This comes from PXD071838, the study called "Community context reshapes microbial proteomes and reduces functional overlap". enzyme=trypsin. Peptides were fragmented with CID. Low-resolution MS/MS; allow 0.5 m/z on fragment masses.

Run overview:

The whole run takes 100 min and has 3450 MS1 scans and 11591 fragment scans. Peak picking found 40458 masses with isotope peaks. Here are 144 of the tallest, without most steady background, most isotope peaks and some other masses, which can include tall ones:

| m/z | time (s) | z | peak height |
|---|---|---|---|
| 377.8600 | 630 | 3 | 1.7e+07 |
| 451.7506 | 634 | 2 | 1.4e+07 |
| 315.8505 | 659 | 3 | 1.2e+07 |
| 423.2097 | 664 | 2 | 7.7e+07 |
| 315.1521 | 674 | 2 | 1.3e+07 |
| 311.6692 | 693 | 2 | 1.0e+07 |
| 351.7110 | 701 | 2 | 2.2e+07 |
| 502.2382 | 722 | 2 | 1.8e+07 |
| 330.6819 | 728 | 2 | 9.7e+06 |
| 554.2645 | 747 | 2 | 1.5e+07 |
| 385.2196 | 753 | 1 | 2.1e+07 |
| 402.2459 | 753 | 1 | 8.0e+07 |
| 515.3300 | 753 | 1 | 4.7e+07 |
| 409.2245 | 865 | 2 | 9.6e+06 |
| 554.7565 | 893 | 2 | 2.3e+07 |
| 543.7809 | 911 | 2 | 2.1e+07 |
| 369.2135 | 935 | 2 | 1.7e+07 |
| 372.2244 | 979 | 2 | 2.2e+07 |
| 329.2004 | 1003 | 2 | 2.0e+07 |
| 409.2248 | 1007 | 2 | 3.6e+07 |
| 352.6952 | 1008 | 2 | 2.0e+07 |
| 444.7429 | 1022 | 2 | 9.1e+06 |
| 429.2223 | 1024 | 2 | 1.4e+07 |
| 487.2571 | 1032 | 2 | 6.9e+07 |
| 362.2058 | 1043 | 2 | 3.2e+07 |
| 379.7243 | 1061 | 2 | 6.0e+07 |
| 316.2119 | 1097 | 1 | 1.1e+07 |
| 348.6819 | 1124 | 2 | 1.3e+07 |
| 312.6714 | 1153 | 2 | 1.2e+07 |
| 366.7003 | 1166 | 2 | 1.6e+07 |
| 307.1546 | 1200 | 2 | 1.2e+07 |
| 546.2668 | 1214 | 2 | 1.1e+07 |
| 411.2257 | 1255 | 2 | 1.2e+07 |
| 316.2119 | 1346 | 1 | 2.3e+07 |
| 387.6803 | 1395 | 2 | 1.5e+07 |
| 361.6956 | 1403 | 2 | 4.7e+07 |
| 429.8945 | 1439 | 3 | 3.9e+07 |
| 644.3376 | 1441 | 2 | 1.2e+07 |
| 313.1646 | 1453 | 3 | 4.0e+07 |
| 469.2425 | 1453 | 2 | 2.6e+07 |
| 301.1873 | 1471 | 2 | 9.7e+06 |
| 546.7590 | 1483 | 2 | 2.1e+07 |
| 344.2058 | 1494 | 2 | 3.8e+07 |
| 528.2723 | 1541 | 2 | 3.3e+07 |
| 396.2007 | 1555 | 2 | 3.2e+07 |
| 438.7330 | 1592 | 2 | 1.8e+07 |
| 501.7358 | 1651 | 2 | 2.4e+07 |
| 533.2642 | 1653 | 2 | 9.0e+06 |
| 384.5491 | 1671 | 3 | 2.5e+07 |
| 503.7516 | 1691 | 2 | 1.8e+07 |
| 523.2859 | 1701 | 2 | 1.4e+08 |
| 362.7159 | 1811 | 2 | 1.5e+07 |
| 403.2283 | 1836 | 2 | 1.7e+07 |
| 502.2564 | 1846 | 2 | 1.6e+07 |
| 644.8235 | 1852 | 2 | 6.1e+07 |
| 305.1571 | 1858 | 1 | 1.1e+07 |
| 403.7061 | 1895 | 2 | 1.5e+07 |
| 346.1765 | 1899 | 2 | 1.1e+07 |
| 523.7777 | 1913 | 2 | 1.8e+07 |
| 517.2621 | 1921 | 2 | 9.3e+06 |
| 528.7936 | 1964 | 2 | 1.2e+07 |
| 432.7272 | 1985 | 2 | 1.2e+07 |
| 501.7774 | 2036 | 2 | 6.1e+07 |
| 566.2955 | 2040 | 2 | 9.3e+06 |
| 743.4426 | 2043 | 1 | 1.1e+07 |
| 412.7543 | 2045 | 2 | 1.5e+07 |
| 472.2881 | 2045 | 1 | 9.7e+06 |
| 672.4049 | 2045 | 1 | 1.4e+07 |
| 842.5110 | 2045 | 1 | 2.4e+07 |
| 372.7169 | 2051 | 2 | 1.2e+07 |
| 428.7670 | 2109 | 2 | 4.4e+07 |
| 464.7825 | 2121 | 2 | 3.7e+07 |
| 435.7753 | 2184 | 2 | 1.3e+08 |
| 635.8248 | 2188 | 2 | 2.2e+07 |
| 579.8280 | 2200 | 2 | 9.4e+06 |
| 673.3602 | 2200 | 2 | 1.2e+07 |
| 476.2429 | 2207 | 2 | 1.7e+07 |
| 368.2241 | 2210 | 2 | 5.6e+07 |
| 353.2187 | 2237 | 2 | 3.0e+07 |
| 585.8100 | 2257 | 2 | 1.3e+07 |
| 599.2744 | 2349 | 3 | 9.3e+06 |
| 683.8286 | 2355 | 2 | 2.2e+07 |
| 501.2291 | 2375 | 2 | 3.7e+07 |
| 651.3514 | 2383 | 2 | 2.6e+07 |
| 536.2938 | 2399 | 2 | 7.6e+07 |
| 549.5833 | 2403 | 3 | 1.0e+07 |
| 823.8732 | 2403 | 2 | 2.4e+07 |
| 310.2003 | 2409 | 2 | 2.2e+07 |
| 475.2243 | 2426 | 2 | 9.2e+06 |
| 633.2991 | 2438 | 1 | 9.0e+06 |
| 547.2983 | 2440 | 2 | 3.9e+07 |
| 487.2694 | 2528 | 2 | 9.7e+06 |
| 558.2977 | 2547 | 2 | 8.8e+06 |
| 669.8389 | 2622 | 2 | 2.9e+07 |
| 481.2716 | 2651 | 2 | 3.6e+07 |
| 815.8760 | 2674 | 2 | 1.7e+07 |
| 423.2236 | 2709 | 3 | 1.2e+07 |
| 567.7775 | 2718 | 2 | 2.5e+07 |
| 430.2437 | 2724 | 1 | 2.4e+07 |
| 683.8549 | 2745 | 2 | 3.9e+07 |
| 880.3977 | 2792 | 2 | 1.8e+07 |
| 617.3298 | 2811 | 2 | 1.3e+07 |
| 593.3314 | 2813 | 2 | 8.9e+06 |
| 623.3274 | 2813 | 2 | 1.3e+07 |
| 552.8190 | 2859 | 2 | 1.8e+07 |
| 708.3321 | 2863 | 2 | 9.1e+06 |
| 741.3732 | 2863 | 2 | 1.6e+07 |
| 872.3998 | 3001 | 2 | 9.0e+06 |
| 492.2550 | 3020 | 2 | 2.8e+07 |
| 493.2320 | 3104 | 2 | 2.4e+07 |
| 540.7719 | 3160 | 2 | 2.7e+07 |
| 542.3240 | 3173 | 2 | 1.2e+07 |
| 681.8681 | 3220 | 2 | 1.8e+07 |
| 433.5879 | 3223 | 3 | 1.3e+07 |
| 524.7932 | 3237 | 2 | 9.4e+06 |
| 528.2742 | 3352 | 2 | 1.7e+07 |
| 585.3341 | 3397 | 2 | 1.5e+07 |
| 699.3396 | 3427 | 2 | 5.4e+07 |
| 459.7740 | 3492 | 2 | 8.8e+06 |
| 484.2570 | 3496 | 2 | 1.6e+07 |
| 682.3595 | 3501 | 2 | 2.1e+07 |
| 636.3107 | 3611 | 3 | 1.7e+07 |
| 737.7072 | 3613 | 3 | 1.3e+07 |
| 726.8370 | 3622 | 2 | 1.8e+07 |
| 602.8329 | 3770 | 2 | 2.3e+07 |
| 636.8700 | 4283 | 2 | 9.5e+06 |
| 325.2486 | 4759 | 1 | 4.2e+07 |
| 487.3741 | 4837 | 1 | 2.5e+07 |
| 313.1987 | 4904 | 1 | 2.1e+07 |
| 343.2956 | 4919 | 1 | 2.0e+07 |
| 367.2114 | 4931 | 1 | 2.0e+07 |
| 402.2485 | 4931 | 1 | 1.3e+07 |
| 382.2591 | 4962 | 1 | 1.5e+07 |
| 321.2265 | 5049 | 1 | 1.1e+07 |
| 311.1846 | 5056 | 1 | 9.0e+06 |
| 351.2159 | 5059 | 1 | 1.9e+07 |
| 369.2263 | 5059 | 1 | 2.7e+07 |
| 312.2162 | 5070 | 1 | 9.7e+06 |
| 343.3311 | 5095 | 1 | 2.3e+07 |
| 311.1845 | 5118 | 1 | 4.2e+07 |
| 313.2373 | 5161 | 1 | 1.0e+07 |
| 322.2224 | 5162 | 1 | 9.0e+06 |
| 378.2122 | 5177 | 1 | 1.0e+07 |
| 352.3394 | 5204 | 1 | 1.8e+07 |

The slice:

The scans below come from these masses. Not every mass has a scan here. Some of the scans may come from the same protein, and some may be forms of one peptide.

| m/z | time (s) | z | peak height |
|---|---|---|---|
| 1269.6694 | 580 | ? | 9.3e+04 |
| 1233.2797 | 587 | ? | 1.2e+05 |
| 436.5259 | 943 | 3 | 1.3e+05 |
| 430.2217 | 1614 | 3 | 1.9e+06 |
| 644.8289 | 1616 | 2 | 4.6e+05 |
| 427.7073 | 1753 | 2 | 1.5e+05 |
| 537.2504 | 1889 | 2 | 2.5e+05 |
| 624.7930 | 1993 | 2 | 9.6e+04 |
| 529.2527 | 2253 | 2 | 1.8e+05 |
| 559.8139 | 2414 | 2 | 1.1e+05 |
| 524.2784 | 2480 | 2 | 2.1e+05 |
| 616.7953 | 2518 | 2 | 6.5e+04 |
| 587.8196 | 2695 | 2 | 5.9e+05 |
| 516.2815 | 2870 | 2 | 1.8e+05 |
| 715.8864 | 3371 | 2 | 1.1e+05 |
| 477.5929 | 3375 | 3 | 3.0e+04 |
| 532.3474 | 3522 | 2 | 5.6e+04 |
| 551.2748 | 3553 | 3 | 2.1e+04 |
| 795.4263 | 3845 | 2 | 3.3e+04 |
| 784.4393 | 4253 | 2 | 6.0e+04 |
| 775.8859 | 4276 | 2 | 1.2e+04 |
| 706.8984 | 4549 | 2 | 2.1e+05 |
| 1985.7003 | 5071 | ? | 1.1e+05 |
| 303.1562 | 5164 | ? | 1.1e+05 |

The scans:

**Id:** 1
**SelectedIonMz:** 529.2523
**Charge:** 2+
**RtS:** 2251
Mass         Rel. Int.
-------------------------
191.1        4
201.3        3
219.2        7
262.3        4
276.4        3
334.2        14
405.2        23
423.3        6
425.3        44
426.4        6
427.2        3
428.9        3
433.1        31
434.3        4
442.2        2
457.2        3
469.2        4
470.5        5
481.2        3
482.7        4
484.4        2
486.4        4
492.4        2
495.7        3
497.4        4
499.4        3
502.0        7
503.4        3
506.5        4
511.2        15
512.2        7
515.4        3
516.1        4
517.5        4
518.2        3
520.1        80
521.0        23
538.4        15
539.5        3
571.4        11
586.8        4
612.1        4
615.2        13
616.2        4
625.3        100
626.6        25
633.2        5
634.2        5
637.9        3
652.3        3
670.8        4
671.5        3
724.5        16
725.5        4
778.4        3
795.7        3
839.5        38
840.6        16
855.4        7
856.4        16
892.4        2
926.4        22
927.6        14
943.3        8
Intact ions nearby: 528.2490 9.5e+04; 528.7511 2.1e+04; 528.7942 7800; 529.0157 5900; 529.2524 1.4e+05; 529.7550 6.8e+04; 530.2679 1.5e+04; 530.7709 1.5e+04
Possible peptides: {"MSDVSIYSR": "almost certain, 99%"}
Protein: DNA gyrase subunit A (gyrA, A0A1M6C5E6, Butyrivibrio fibrisolvens)
Assigned peaks: [(191.1, "a2"), (201.3, "b2-H2O"), (219.2, "b2"), (262.3, "y2"), (334.2, "b3"), (405.2, "a4"), (425.3, "y3"), (426.4, "y3 isotope"), (433.1, "b4"), (434.3, "b4 isotope"), (538.4, "y4"), (539.5, "y4 isotope"), (615.2, "b6-H2O"), (616.2, "b6-H2O isotope"), (625.3, "y5"), (724.5, "y6"), (725.5, "y6 isotope"), (778.4, "b7-H2O"), (839.5, "y7"), (840.6, "y7 isotope"), (926.4, "y8"), (927.6, "y8 isotope")]

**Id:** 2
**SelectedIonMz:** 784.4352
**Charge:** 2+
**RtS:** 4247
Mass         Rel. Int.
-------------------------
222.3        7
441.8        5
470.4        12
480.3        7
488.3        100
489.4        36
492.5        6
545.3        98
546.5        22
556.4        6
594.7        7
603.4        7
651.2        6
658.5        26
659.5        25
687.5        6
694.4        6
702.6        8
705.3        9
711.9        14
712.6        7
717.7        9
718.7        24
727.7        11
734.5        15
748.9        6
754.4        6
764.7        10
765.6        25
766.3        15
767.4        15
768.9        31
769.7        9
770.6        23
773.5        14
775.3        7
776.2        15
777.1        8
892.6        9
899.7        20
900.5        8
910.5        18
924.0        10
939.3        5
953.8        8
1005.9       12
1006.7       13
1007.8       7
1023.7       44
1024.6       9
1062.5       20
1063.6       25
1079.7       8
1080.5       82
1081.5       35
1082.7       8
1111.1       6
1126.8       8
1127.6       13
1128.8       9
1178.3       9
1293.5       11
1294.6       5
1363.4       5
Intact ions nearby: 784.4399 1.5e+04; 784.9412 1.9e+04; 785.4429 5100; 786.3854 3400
Possible peptides: {"GTAIVNLLQLGPDEK": "almost certain, 99%"}
Protein: DNA gyrase subunit A (gyrA, A0A1M6C5E6, Butyrivibrio fibrisolvens)
Assigned peaks: [(470.4, "y4-H2O"), (488.3, "y4"), (489.4, "y4 isotope"), (545.3, "y5"), (546.5, "y5 isotope"), (556.4, "b6"), (658.5, "y6"), (764.7, "b8-H2O"), (765.6, "b8-NH3"), (892.6, "b9-H2O"), (899.7, "y8"), (900.5, "y8 isotope"), (910.5, "b9"), (1006.7, "b10-NH3"), (1007.8, "b10-NH3 isotope"), (1023.7, "b10"), (1024.6, "b10 isotope"), (1063.6, "b11-NH3"), (1080.5, "b11"), (1081.5, "b11 isotope"), (1126.8, "y10")]

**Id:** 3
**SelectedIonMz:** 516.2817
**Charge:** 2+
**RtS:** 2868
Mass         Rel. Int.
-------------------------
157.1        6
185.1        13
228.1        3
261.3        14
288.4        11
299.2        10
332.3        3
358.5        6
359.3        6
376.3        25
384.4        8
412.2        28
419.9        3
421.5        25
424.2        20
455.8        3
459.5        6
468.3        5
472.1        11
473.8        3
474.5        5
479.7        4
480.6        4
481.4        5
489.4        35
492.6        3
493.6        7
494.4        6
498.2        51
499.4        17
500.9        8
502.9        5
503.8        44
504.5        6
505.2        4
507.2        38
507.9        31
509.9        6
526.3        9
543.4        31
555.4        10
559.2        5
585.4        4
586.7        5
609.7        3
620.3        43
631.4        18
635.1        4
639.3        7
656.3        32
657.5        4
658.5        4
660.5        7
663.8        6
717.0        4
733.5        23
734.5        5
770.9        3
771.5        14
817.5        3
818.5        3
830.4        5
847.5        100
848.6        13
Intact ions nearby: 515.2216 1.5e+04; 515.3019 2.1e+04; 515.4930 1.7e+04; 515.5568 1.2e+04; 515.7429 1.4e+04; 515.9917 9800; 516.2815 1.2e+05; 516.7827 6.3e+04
Possible peptides: {"AINLMIDNK": "almost certain, 99%"}
Protein: DNA gyrase subunit A (gyrA, A0A1M6C5E6, Butyrivibrio fibrisolvens)
Assigned peaks: [(157.1, "a2"), (185.1, "b2"), (261.3, "y2"), (299.2, "b3"), (376.3, "y3"), (384.4, "a4"), (412.2, "b4"), (424.2, "y7++"), (489.4, "y4"), (507.2, "prec-H2O++"), (526.3, "b5-NH3"), (543.4, "b5"), (620.3, "y5"), (656.3, "b6"), (657.5, "b6 isotope"), (733.5, "y6"), (734.5, "y6 isotope"), (771.5, "b7"), (830.4, "y7-NH3"), (847.5, "y7"), (848.6, "y7 isotope")]

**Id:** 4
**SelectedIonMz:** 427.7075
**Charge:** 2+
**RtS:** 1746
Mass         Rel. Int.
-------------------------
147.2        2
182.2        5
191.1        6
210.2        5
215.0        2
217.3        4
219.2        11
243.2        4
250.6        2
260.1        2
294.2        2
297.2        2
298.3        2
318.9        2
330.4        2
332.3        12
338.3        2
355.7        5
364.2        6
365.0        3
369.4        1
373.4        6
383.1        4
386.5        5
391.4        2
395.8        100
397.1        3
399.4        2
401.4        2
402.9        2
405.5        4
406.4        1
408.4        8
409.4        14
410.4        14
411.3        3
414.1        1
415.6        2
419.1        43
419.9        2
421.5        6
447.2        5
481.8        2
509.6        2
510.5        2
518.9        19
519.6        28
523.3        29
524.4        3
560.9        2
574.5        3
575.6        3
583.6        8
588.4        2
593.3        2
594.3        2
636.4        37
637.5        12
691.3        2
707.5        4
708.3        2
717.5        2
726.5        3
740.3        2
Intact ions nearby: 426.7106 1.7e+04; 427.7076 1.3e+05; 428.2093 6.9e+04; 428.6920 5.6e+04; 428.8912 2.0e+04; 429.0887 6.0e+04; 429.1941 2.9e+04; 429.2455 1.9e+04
Possible peptides: {"M(+15.99)AIDNFK": "almost certain, 99%"}
Protein: DNA gyrase subunit A (gyrA, A0A1M6C5E6, Butyrivibrio fibrisolvens)
Assigned peaks: [(147.2, "y1"), (191.1, "a2"), (219.2, "b2"), (332.3, "b3"), (408.4, "y3"), (419.1, "prec-H2O++"), (447.2, "b4"), (523.3, "y4"), (524.4, "y4 isotope"), (636.4, "y5"), (637.5, "y5 isotope"), (691.3, "b6-NH3"), (707.5, "y6"), (708.3, "b6")]

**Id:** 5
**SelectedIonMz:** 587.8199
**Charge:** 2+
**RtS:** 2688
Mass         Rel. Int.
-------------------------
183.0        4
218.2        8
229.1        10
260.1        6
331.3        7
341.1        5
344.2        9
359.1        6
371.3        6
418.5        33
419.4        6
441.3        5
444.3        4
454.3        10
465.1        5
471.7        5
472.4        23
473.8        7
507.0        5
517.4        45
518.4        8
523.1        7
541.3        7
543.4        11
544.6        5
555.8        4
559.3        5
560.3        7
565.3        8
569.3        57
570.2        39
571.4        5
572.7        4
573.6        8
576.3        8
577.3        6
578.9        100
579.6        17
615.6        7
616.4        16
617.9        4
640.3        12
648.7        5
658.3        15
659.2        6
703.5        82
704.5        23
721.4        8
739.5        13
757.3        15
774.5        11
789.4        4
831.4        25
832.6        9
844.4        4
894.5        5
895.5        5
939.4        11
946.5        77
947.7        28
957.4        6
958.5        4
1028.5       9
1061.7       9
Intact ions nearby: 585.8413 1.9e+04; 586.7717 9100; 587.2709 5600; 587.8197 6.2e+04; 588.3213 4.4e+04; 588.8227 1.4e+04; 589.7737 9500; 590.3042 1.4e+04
Possible peptides: {"LDDGASVVSIAK": "almost certain, 99%"}
Protein: DNA gyrase subunit A (gyrA, A0A1M6C5E6, Butyrivibrio fibrisolvens)
Assigned peaks: [(218.2, "y2"), (229.1, "b2"), (331.3, "y3"), (344.2, "b3"), (418.5, "y4"), (419.4, "y4 isotope"), (444.3, "a5"), (454.3, "b5-H2O"), (472.4, "b5"), (473.8, "y10++"), (517.4, "y5"), (518.4, "y5 isotope"), (541.3, "b6-H2O"), (559.3, "b6"), (578.9, "prec-H2O++"), (616.4, "y6"), (640.3, "b7-H2O"), (658.3, "b7"), (659.2, "b7 isotope"), (703.5, "y7"), (704.5, "y7 isotope"), (739.5, "b8-H2O"), (757.3, "b8"), (774.5, "y8"), (831.4, "y9"), (832.6, "y9 isotope"), (844.4, "b9"), (939.4, "b10-H2O"), (946.5, "y10"), (947.7, "y10 isotope"), (957.4, "b10"), (958.5, "b10 isotope"), (1028.5, "b11"), (1061.7, "y11")]

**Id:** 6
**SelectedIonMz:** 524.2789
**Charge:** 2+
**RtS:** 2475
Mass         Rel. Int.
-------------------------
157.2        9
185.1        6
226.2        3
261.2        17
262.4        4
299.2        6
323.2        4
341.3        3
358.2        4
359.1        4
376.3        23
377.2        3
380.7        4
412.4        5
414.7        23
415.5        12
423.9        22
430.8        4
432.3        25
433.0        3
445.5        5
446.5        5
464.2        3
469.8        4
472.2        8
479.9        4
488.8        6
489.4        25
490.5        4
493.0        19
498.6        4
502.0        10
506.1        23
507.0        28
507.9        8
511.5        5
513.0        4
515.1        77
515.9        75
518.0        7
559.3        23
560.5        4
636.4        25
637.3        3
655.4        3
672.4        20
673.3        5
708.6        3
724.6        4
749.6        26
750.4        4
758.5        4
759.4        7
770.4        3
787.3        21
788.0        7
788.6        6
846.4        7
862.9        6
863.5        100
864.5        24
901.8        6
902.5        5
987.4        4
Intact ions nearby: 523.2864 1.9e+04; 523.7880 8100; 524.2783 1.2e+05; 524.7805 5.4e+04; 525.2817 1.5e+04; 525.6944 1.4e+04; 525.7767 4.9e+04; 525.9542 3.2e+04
Compared with scan 3, this peptide measures about 15.99 Da heavier. The peaks in common include scan 3's b2, b3, b4, y2, y3 and y4. Shifted by that mass: scan 3's b5 to 559.3, b6 to 672.4, b7 to 787.3, y5 to 636.4, y6 to 749.6.
Possible peptides: {"AINLM(+15.99)IDNK": "almost certain, 99%"}
Protein: DNA gyrase subunit A (gyrA, A0A1M6C5E6, Butyrivibrio fibrisolvens)
Assigned peaks: [(157.2, "a2"), (185.1, "b2"), (261.2, "y2"), (299.2, "b3"), (358.2, "y3-H2O"), (359.1, "y3-NH3"), (376.3, "y3"), (377.2, "y3 isotope"), (412.4, "b4"), (432.3, "y7++"), (489.4, "y4"), (490.5, "y4 isotope"), (515.1, "prec-H2O++"), (559.3, "b5"), (636.4, "y5"), (637.3, "y5 isotope"), (655.4, "b6-NH3"), (672.4, "b6"), (673.3, "b6 isotope"), (749.6, "y6"), (750.4, "y6 isotope"), (770.4, "b7-NH3"), (787.3, "b7"), (846.4, "y7-NH3"), (863.5, "y7"), (864.5, "y7 isotope")]

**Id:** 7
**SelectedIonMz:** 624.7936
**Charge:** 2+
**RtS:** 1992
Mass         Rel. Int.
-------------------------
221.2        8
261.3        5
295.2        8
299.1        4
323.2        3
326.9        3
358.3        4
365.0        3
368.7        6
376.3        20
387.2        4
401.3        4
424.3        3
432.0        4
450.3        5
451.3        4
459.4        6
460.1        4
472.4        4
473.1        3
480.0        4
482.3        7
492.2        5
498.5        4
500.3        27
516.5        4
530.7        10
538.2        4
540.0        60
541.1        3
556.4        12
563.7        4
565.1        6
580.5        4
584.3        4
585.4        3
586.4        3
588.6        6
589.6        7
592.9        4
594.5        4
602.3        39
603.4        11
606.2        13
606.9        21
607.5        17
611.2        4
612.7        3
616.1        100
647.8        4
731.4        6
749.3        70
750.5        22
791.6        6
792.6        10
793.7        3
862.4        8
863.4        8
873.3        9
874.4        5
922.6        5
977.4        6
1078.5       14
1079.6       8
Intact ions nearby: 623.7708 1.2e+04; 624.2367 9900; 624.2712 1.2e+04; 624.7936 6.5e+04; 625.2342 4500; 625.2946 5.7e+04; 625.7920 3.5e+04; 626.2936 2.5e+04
Possible peptides: {"AVTDIEPM(+15.99)N(+0.98)GGK": "highly likely, 95%"}
Protein: DNA gyrase subunit A (gyrA, A0A1M6C5E6, Butyrivibrio fibrisolvens)
Assigned peaks: [(261.3, "y3"), (358.3, "y4-H2O"), (376.3, "y4"), (387.2, "b4"), (482.3, "b5-H2O"), (500.3, "b5"), (540.0, "y10++"), (616.1, "prec-H2O++"), (749.3, "y7"), (750.5, "y7 isotope"), (862.4, "y8"), (873.3, "b8"), (874.4, "b8 isotope"), (977.4, "y9"), (1078.5, "y10"), (1079.6, "y10 isotope")]

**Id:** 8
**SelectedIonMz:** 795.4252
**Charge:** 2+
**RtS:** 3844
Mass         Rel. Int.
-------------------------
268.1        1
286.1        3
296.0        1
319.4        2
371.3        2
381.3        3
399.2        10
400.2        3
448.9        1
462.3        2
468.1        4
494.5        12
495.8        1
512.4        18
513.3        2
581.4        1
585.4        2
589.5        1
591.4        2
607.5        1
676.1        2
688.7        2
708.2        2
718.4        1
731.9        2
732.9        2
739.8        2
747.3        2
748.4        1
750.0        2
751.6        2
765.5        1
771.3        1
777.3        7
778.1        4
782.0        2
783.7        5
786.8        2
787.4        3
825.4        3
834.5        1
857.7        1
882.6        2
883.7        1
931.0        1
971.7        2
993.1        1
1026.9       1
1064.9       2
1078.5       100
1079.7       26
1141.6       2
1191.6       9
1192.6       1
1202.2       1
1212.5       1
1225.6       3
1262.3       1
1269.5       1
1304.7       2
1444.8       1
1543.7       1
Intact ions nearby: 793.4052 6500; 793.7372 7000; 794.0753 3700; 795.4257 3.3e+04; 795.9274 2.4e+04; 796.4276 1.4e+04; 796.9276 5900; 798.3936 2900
Possible peptides: {"ITAIIPVGSFEEEGK": "almost certain, 99%"}
Protein: DNA gyrase subunit A (gyrA, A0A1M6C5E6, Butyrivibrio fibrisolvens)
Assigned peaks: [(286.1, "b3"), (371.3, "a4"), (381.3, "b4-H2O"), (399.2, "b4"), (400.2, "b4 isotope"), (462.3, "y4"), (494.5, "b5-H2O"), (512.4, "b5"), (513.3, "b5 isotope"), (765.5, "b8"), (825.4, "y7"), (971.7, "a10"), (1078.5, "y10"), (1079.7, "y10 isotope"), (1191.6, "y11"), (1192.6, "y11 isotope")]

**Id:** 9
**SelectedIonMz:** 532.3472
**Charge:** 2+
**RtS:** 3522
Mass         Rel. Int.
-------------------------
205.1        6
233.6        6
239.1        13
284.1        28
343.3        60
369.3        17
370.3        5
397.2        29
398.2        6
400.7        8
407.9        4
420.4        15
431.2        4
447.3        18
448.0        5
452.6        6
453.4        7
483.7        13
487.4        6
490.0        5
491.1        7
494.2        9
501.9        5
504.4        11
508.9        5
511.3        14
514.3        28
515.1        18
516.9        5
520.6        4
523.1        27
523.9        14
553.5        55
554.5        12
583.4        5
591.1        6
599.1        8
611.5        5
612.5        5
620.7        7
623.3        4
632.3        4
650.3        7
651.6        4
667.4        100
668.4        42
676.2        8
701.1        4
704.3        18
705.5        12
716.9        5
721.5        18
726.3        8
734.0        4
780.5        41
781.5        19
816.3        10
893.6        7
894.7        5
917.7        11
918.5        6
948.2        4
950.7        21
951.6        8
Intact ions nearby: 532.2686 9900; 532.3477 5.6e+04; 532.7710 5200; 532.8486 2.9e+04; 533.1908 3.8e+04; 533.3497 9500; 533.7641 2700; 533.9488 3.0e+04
Possible peptides: {"IGLINPLPVK": "almost certain, 99%"}
Protein: Indolepyruvate oxidoreductase subunit IorA (SAMN02745229_02347, A0A1M5ZJV5, Butyrivibrio fibrisolvens)
Assigned peaks: [(284.1, "b3"), (343.3, "y3"), (369.3, "a4"), (397.2, "b4"), (398.2, "b4 isotope"), (447.3, "y8++"), (494.2, "b5-NH3"), (511.3, "b5"), (553.5, "y5"), (554.5, "y5 isotope"), (650.3, "y6-NH3"), (667.4, "y6"), (668.4, "y6 isotope"), (704.3, "b7-NH3"), (721.5, "b7"), (780.5, "y7"), (781.5, "y7 isotope"), (893.6, "y8"), (894.7, "y8 isotope"), (917.7, "b9"), (918.5, "b9 isotope"), (950.7, "y9"), (951.6, "y9 isotope")]

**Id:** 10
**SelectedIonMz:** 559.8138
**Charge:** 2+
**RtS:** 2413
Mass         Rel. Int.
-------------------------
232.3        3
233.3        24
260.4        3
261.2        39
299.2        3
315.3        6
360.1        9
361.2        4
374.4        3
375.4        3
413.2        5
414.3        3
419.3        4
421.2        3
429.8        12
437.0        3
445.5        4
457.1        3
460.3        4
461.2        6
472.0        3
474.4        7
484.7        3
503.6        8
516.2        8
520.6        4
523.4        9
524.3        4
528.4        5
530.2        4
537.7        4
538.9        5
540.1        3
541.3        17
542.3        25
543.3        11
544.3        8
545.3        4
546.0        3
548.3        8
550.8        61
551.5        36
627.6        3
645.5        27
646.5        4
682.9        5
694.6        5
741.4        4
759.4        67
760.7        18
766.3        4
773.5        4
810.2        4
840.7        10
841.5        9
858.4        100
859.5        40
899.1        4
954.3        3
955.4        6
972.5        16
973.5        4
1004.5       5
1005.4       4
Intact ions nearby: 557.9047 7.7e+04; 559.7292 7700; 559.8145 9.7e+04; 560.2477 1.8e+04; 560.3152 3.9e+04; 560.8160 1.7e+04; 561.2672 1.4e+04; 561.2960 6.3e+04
Possible peptides: {"LFVNSPNSIK": "almost certain, 99%"}
Protein: Acetyl-CoA carboxylase, carboxyltransferase component (SAMN02745229_02303, A0A1M5ZIK5, Butyrivibrio fibrisolvens)
Assigned peaks: [(233.3, "a2"), (261.2, "b2"), (360.1, "b3"), (429.8, "y8++"), (474.4, "b4"), (541.3, "y5-NH3"), (550.8, "prec-H2O++"), (645.5, "y6"), (646.5, "y6 isotope"), (741.4, "y7-H2O"), (759.4, "y7"), (858.4, "y8"), (972.5, "b9"), (973.5, "b9 isotope")]

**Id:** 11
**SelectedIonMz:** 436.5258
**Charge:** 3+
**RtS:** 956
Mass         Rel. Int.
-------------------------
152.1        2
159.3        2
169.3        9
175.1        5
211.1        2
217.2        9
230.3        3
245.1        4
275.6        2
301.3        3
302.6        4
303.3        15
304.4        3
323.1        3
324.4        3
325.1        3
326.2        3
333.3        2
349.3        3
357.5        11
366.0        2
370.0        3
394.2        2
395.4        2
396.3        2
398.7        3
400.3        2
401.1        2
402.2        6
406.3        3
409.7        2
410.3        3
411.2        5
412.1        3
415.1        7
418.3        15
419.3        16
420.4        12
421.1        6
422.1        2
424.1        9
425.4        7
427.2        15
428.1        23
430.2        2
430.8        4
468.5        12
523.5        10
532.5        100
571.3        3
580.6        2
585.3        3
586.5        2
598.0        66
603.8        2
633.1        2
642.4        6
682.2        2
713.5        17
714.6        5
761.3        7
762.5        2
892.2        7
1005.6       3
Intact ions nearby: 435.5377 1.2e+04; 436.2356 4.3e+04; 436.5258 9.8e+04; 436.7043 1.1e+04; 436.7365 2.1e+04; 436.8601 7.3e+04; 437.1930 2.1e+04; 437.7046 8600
Possible peptides: {"M(+15.99)GVDLDNEDQR": "highly likely, 90%"}
Protein: Oligopeptide transport system ATP-binding protein (SAMN02745229_00300, A0A1M5QFY1, Butyrivibrio fibrisolvens)
Assigned peaks: [(175.1, "y1"), (303.3, "y2"), (324.4, "b6++"), (400.3, "y3-H2O"), (418.3, "y3"), (419.3, "b4"), (532.5, "b5"), (761.3, "b7"), (762.5, "b7 isotope"), (1005.6, "b9")]

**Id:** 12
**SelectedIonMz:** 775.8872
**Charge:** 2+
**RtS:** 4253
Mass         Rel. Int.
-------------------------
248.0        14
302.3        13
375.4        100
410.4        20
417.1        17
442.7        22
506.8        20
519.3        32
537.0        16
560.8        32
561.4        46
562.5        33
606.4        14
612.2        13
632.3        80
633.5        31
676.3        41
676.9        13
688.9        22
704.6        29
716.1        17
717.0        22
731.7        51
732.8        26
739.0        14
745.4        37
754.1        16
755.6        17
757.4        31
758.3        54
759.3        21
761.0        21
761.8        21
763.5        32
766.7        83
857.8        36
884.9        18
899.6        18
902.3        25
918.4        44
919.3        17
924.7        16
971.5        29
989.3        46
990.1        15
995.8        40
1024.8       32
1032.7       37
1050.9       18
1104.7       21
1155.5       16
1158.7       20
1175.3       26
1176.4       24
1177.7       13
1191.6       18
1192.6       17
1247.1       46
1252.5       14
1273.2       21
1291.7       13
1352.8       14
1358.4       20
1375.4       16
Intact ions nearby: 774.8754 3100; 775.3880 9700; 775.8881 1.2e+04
Possible peptides: not identified

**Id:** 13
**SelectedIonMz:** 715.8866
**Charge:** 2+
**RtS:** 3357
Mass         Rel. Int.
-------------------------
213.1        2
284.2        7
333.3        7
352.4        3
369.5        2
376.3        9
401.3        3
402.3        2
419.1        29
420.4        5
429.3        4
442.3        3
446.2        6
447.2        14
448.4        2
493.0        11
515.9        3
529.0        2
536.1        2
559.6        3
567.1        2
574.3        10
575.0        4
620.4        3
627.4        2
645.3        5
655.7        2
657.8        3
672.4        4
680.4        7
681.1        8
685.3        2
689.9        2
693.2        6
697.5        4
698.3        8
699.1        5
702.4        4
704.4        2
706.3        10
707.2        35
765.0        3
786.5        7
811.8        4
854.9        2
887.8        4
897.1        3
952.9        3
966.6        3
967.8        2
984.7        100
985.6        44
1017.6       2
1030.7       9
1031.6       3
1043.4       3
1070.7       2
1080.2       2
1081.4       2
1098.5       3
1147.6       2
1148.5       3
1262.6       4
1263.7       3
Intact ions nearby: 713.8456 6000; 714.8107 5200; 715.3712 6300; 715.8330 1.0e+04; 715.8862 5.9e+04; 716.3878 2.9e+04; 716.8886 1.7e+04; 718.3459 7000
Possible peptides: {"APDYPTGGIILGTR": "almost certain, 99%"}
Protein: DNA gyrase subunit A (gyrA, A0A1M6C5E6, Butyrivibrio fibrisolvens)
Assigned peaks: [(284.2, "b3"), (333.3, "y3"), (419.1, "a4"), (446.2, "y4"), (447.2, "b4"), (448.4, "b4 isotope"), (493.0, "y10++"), (559.6, "y5"), (574.3, "y11++"), (627.4, "b6-H2O"), (645.3, "b6"), (672.4, "y6"), (680.4, "y13++"), (702.4, "b7"), (707.2, "prec-H2O++"), (786.5, "y8"), (887.8, "y9"), (966.6, "y10-H2O"), (967.8, "y10-H2O isotope"), (984.7, "y10"), (1070.7, "a11"), (1098.5, "b11"), (1147.6, "y11"), (1262.6, "y12"), (1263.7, "y12 isotope")]

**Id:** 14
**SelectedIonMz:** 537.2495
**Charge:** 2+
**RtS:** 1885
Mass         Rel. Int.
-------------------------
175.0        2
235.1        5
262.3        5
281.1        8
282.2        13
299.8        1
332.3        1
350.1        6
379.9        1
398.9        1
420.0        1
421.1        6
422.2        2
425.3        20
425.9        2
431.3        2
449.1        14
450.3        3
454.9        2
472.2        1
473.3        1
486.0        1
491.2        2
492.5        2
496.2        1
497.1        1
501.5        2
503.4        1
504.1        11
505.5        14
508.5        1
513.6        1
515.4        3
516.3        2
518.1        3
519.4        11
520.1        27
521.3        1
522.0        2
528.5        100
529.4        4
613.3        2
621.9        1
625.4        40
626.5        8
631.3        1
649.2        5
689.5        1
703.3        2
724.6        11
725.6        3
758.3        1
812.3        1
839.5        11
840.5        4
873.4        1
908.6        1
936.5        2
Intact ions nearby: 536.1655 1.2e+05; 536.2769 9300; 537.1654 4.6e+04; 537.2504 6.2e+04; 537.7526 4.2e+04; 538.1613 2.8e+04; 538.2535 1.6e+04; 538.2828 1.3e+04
Compared with scan 1, this peptide measures about 15.99 Da heavier. Shared peaks include that scan's y2, y3, y5, y6 and y7. Shifted by that mass: scan 1's b2 to 235.1, b3 to 350.1, b4 to 449.1.
Possible peptides: {"M(+15.99)SDVSIYSR": "almost certain, 99%"}
Protein: DNA gyrase subunit A (gyrA, A0A1M6C5E6, Butyrivibrio fibrisolvens)
Assigned peaks: [(235.1, "b2"), (262.3, "y2"), (350.1, "b3"), (421.1, "a4"), (425.3, "y3"), (431.3, "b4-H2O"), (449.1, "b4"), (450.3, "b4 isotope"), (454.9, "y8-H2O++"), (518.1, "b5-H2O"), (528.5, "prec-H2O++"), (625.4, "y5"), (626.5, "y5 isotope"), (649.2, "b6"), (724.6, "y6"), (725.6, "y6 isotope"), (839.5, "y7"), (840.5, "y7 isotope")]

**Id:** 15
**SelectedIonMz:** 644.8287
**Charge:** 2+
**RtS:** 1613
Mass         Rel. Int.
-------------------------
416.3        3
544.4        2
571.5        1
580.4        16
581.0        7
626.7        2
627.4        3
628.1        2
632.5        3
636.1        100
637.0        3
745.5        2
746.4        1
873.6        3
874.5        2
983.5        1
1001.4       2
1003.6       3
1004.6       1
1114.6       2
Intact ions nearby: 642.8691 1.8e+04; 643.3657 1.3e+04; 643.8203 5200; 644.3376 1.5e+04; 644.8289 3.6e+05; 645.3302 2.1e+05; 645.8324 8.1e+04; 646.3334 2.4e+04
Possible peptides: {"EREELSEQIR": "almost certain, 99%"}
Protein: Formate acetyltransferase (pflB, A0A3R6FBI8, Roseburia intestinalis)
Assigned peaks: [(416.3, "y3"), (580.4, "y9++"), (632.5, "y5"), (636.1, "prec-H2O++"), (745.5, "y6"), (746.4, "y6 isotope"), (873.6, "b7"), (983.5, "b8-H2O"), (1001.4, "b8"), (1003.6, "y8"), (1004.6, "y8 isotope"), (1114.6, "b9")]

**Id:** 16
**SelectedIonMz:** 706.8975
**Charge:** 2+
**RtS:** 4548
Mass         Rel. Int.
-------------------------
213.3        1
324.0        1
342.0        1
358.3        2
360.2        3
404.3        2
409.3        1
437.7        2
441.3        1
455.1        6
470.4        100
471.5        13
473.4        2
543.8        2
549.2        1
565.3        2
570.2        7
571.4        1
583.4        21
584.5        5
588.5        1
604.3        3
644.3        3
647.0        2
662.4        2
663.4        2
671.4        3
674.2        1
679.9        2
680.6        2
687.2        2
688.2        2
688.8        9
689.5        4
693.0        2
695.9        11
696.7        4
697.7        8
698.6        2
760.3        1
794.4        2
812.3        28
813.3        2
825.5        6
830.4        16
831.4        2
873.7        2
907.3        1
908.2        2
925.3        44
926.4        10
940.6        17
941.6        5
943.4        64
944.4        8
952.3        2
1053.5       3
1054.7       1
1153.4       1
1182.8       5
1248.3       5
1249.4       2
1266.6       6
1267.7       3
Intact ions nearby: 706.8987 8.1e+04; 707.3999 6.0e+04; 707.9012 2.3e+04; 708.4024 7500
Possible peptides: {"ETEIDELLPIIK": "almost certain, 99%"}
Protein: DNA gyrase subunit A (gyrA, A0A1M6C5E6, Butyrivibrio fibrisolvens)
Assigned peaks: [(360.2, "b3"), (455.1, "b4-H2O"), (470.4, "y4"), (471.5, "y4 isotope"), (473.4, "b4"), (570.2, "b5-H2O"), (571.4, "b5-H2O isotope"), (583.4, "y5"), (584.5, "y5 isotope"), (697.7, "prec-H2O++"), (812.3, "b7-H2O"), (813.3, "b7-H2O isotope"), (825.5, "y7"), (830.4, "b7"), (831.4, "b7 isotope"), (925.3, "b8-H2O"), (926.4, "b8-H2O isotope"), (940.6, "y8"), (941.6, "y8 isotope"), (943.4, "b8"), (944.4, "b8 isotope"), (1053.5, "y9"), (1054.7, "y9 isotope"), (1182.8, "y10"), (1266.6, "b11"), (1267.7, "b11 isotope")]

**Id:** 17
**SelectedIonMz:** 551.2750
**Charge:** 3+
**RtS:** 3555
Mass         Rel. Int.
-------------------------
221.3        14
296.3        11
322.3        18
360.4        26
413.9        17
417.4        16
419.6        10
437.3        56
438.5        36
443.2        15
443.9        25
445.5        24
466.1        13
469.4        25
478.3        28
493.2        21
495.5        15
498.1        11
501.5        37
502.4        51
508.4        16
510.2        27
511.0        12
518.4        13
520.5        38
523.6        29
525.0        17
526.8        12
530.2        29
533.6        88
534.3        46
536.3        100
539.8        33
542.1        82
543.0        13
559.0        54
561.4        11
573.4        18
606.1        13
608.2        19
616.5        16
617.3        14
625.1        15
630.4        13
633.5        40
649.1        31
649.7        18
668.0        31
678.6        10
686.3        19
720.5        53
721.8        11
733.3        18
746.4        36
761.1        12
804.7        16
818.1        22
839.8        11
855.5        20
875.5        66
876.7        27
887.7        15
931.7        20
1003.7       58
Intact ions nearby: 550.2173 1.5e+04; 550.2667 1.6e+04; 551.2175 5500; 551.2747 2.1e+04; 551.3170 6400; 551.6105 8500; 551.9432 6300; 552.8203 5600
Possible peptides: {"FGLSEAQAQAIVDM(+15.99)R": "almost certain, 99%"}
Protein: DNA gyrase subunit A (gyrA, A0A1M6C5E6, Butyrivibrio fibrisolvens)
Assigned peaks: [(322.3, "y2"), (437.3, "y3"), (502.4, "b10++"), (534.3, "b5"), (536.3, "y4"), (559.0, "b11++"), (668.0, "y12++"), (720.5, "y6"), (733.3, "b7"), (1003.7, "b10")]

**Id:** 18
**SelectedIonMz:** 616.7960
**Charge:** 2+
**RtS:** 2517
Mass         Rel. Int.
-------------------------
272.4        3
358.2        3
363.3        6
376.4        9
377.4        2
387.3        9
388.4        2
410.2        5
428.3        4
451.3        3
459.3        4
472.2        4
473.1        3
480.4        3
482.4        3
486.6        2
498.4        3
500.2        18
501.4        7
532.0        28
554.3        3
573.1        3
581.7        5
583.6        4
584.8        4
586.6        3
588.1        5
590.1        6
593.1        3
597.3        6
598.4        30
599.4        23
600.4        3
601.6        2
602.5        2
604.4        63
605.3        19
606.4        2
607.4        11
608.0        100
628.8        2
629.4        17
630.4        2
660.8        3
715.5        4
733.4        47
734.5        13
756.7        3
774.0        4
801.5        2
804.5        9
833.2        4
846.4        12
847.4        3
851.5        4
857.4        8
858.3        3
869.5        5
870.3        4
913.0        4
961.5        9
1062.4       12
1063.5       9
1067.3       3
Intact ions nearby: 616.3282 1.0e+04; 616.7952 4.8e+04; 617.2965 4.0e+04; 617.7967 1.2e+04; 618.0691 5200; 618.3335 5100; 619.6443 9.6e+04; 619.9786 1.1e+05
Compared with scan 7, the neutral mass is about 16.00 Da lighter. The peaks in common include that scan's b4, b5 and y4. Shifted by that mass: that scan's b8 to 857.4, y7 to 733.4, y8 to 846.4, y9 to 961.5, y10 to 1062.4.
Possible peptides: {"AVTDIEPMN(+0.98)GGK": "highly likely, 95%"}
Protein: DNA gyrase subunit A (gyrA, A0A1M6C5E6, Butyrivibrio fibrisolvens)
Assigned peaks: [(272.4, "b3"), (376.4, "y4"), (377.4, "y4 isotope"), (387.3, "b4"), (388.4, "b4 isotope"), (482.4, "b5-H2O"), (500.2, "b5"), (501.4, "b5 isotope"), (532.0, "y10++"), (604.4, "y6"), (605.3, "y6 isotope"), (608.0, "prec-H2O++"), (629.4, "b6"), (630.4, "b6 isotope"), (715.5, "y7-H2O"), (733.4, "y7"), (734.5, "y7 isotope"), (846.4, "y8"), (847.4, "y8 isotope"), (857.4, "b8"), (858.3, "b8 isotope"), (961.5, "y9"), (1062.4, "y10"), (1063.5, "y10 isotope")]

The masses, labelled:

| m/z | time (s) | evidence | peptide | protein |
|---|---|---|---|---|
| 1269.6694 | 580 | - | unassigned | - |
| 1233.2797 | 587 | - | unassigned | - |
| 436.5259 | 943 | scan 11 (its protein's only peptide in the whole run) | M(+15.99)GVDLDNEDQR | Oligopeptide transport system ATP-binding protein (A0A1M5QFY1) (rests on one peptide) |
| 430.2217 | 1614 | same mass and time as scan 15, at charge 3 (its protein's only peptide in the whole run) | EREELSEQIR | pflB (rests on one peptide) |
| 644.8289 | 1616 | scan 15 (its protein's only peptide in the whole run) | EREELSEQIR | pflB (rests on one peptide) |
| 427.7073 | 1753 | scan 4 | M(+15.99)AIDNFK | gyrA |
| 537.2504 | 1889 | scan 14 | M(+15.99)SDVSIYSR | gyrA |
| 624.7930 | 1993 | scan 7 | AVTDIEPM(+15.99)N(+0.98)GGK | gyrA |
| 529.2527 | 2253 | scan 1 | MSDVSIYSR | gyrA |
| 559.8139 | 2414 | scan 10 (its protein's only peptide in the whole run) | LFVNSPNSIK | Acetyl-CoA carboxylase, carboxyltransferase component (A0A1M5ZIK5) (rests on one peptide) |
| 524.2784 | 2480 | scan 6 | AINLM(+15.99)IDNK | gyrA |
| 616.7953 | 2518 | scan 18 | AVTDIEPMN(+0.98)GGK | gyrA |
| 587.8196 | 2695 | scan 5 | LDDGASVVSIAK | gyrA |
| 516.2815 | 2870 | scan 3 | AINLMIDNK | gyrA |
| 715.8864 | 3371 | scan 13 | APDYPTGGIILGTR | gyrA |
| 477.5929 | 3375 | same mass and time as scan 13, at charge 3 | APDYPTGGIILGTR | gyrA |
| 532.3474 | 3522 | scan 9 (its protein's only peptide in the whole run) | IGLINPLPVK | Indolepyruvate oxidoreductase subunit IorA (A0A1M5ZJV5) (rests on one peptide) |
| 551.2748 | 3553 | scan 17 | FGLSEAQAQAIVDM(+15.99)R | gyrA |
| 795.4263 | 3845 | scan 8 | ITAIIPVGSFEEEGK | gyrA |
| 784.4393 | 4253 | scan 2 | GTAIVNLLQLGPDEK | gyrA |
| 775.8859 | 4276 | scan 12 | unassigned | - |
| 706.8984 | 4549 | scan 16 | ETEIDELLPIIK | gyrA |
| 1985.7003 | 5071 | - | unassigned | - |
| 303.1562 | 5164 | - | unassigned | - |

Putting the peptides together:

- Scans 1, 2, 3, 4, 5, 6, 7, 8, 13, 14, 16, 17 and 18: 10 peptides of DNA gyrase subunit A (gyrA, A0A1M6C5E6, Butyrivibrio fibrisolvens). These scans cover residues 217-225, 231-256, 273-284, 442-456, 546-552, 610-639, 804-812 and 822-833 of its 896 residues.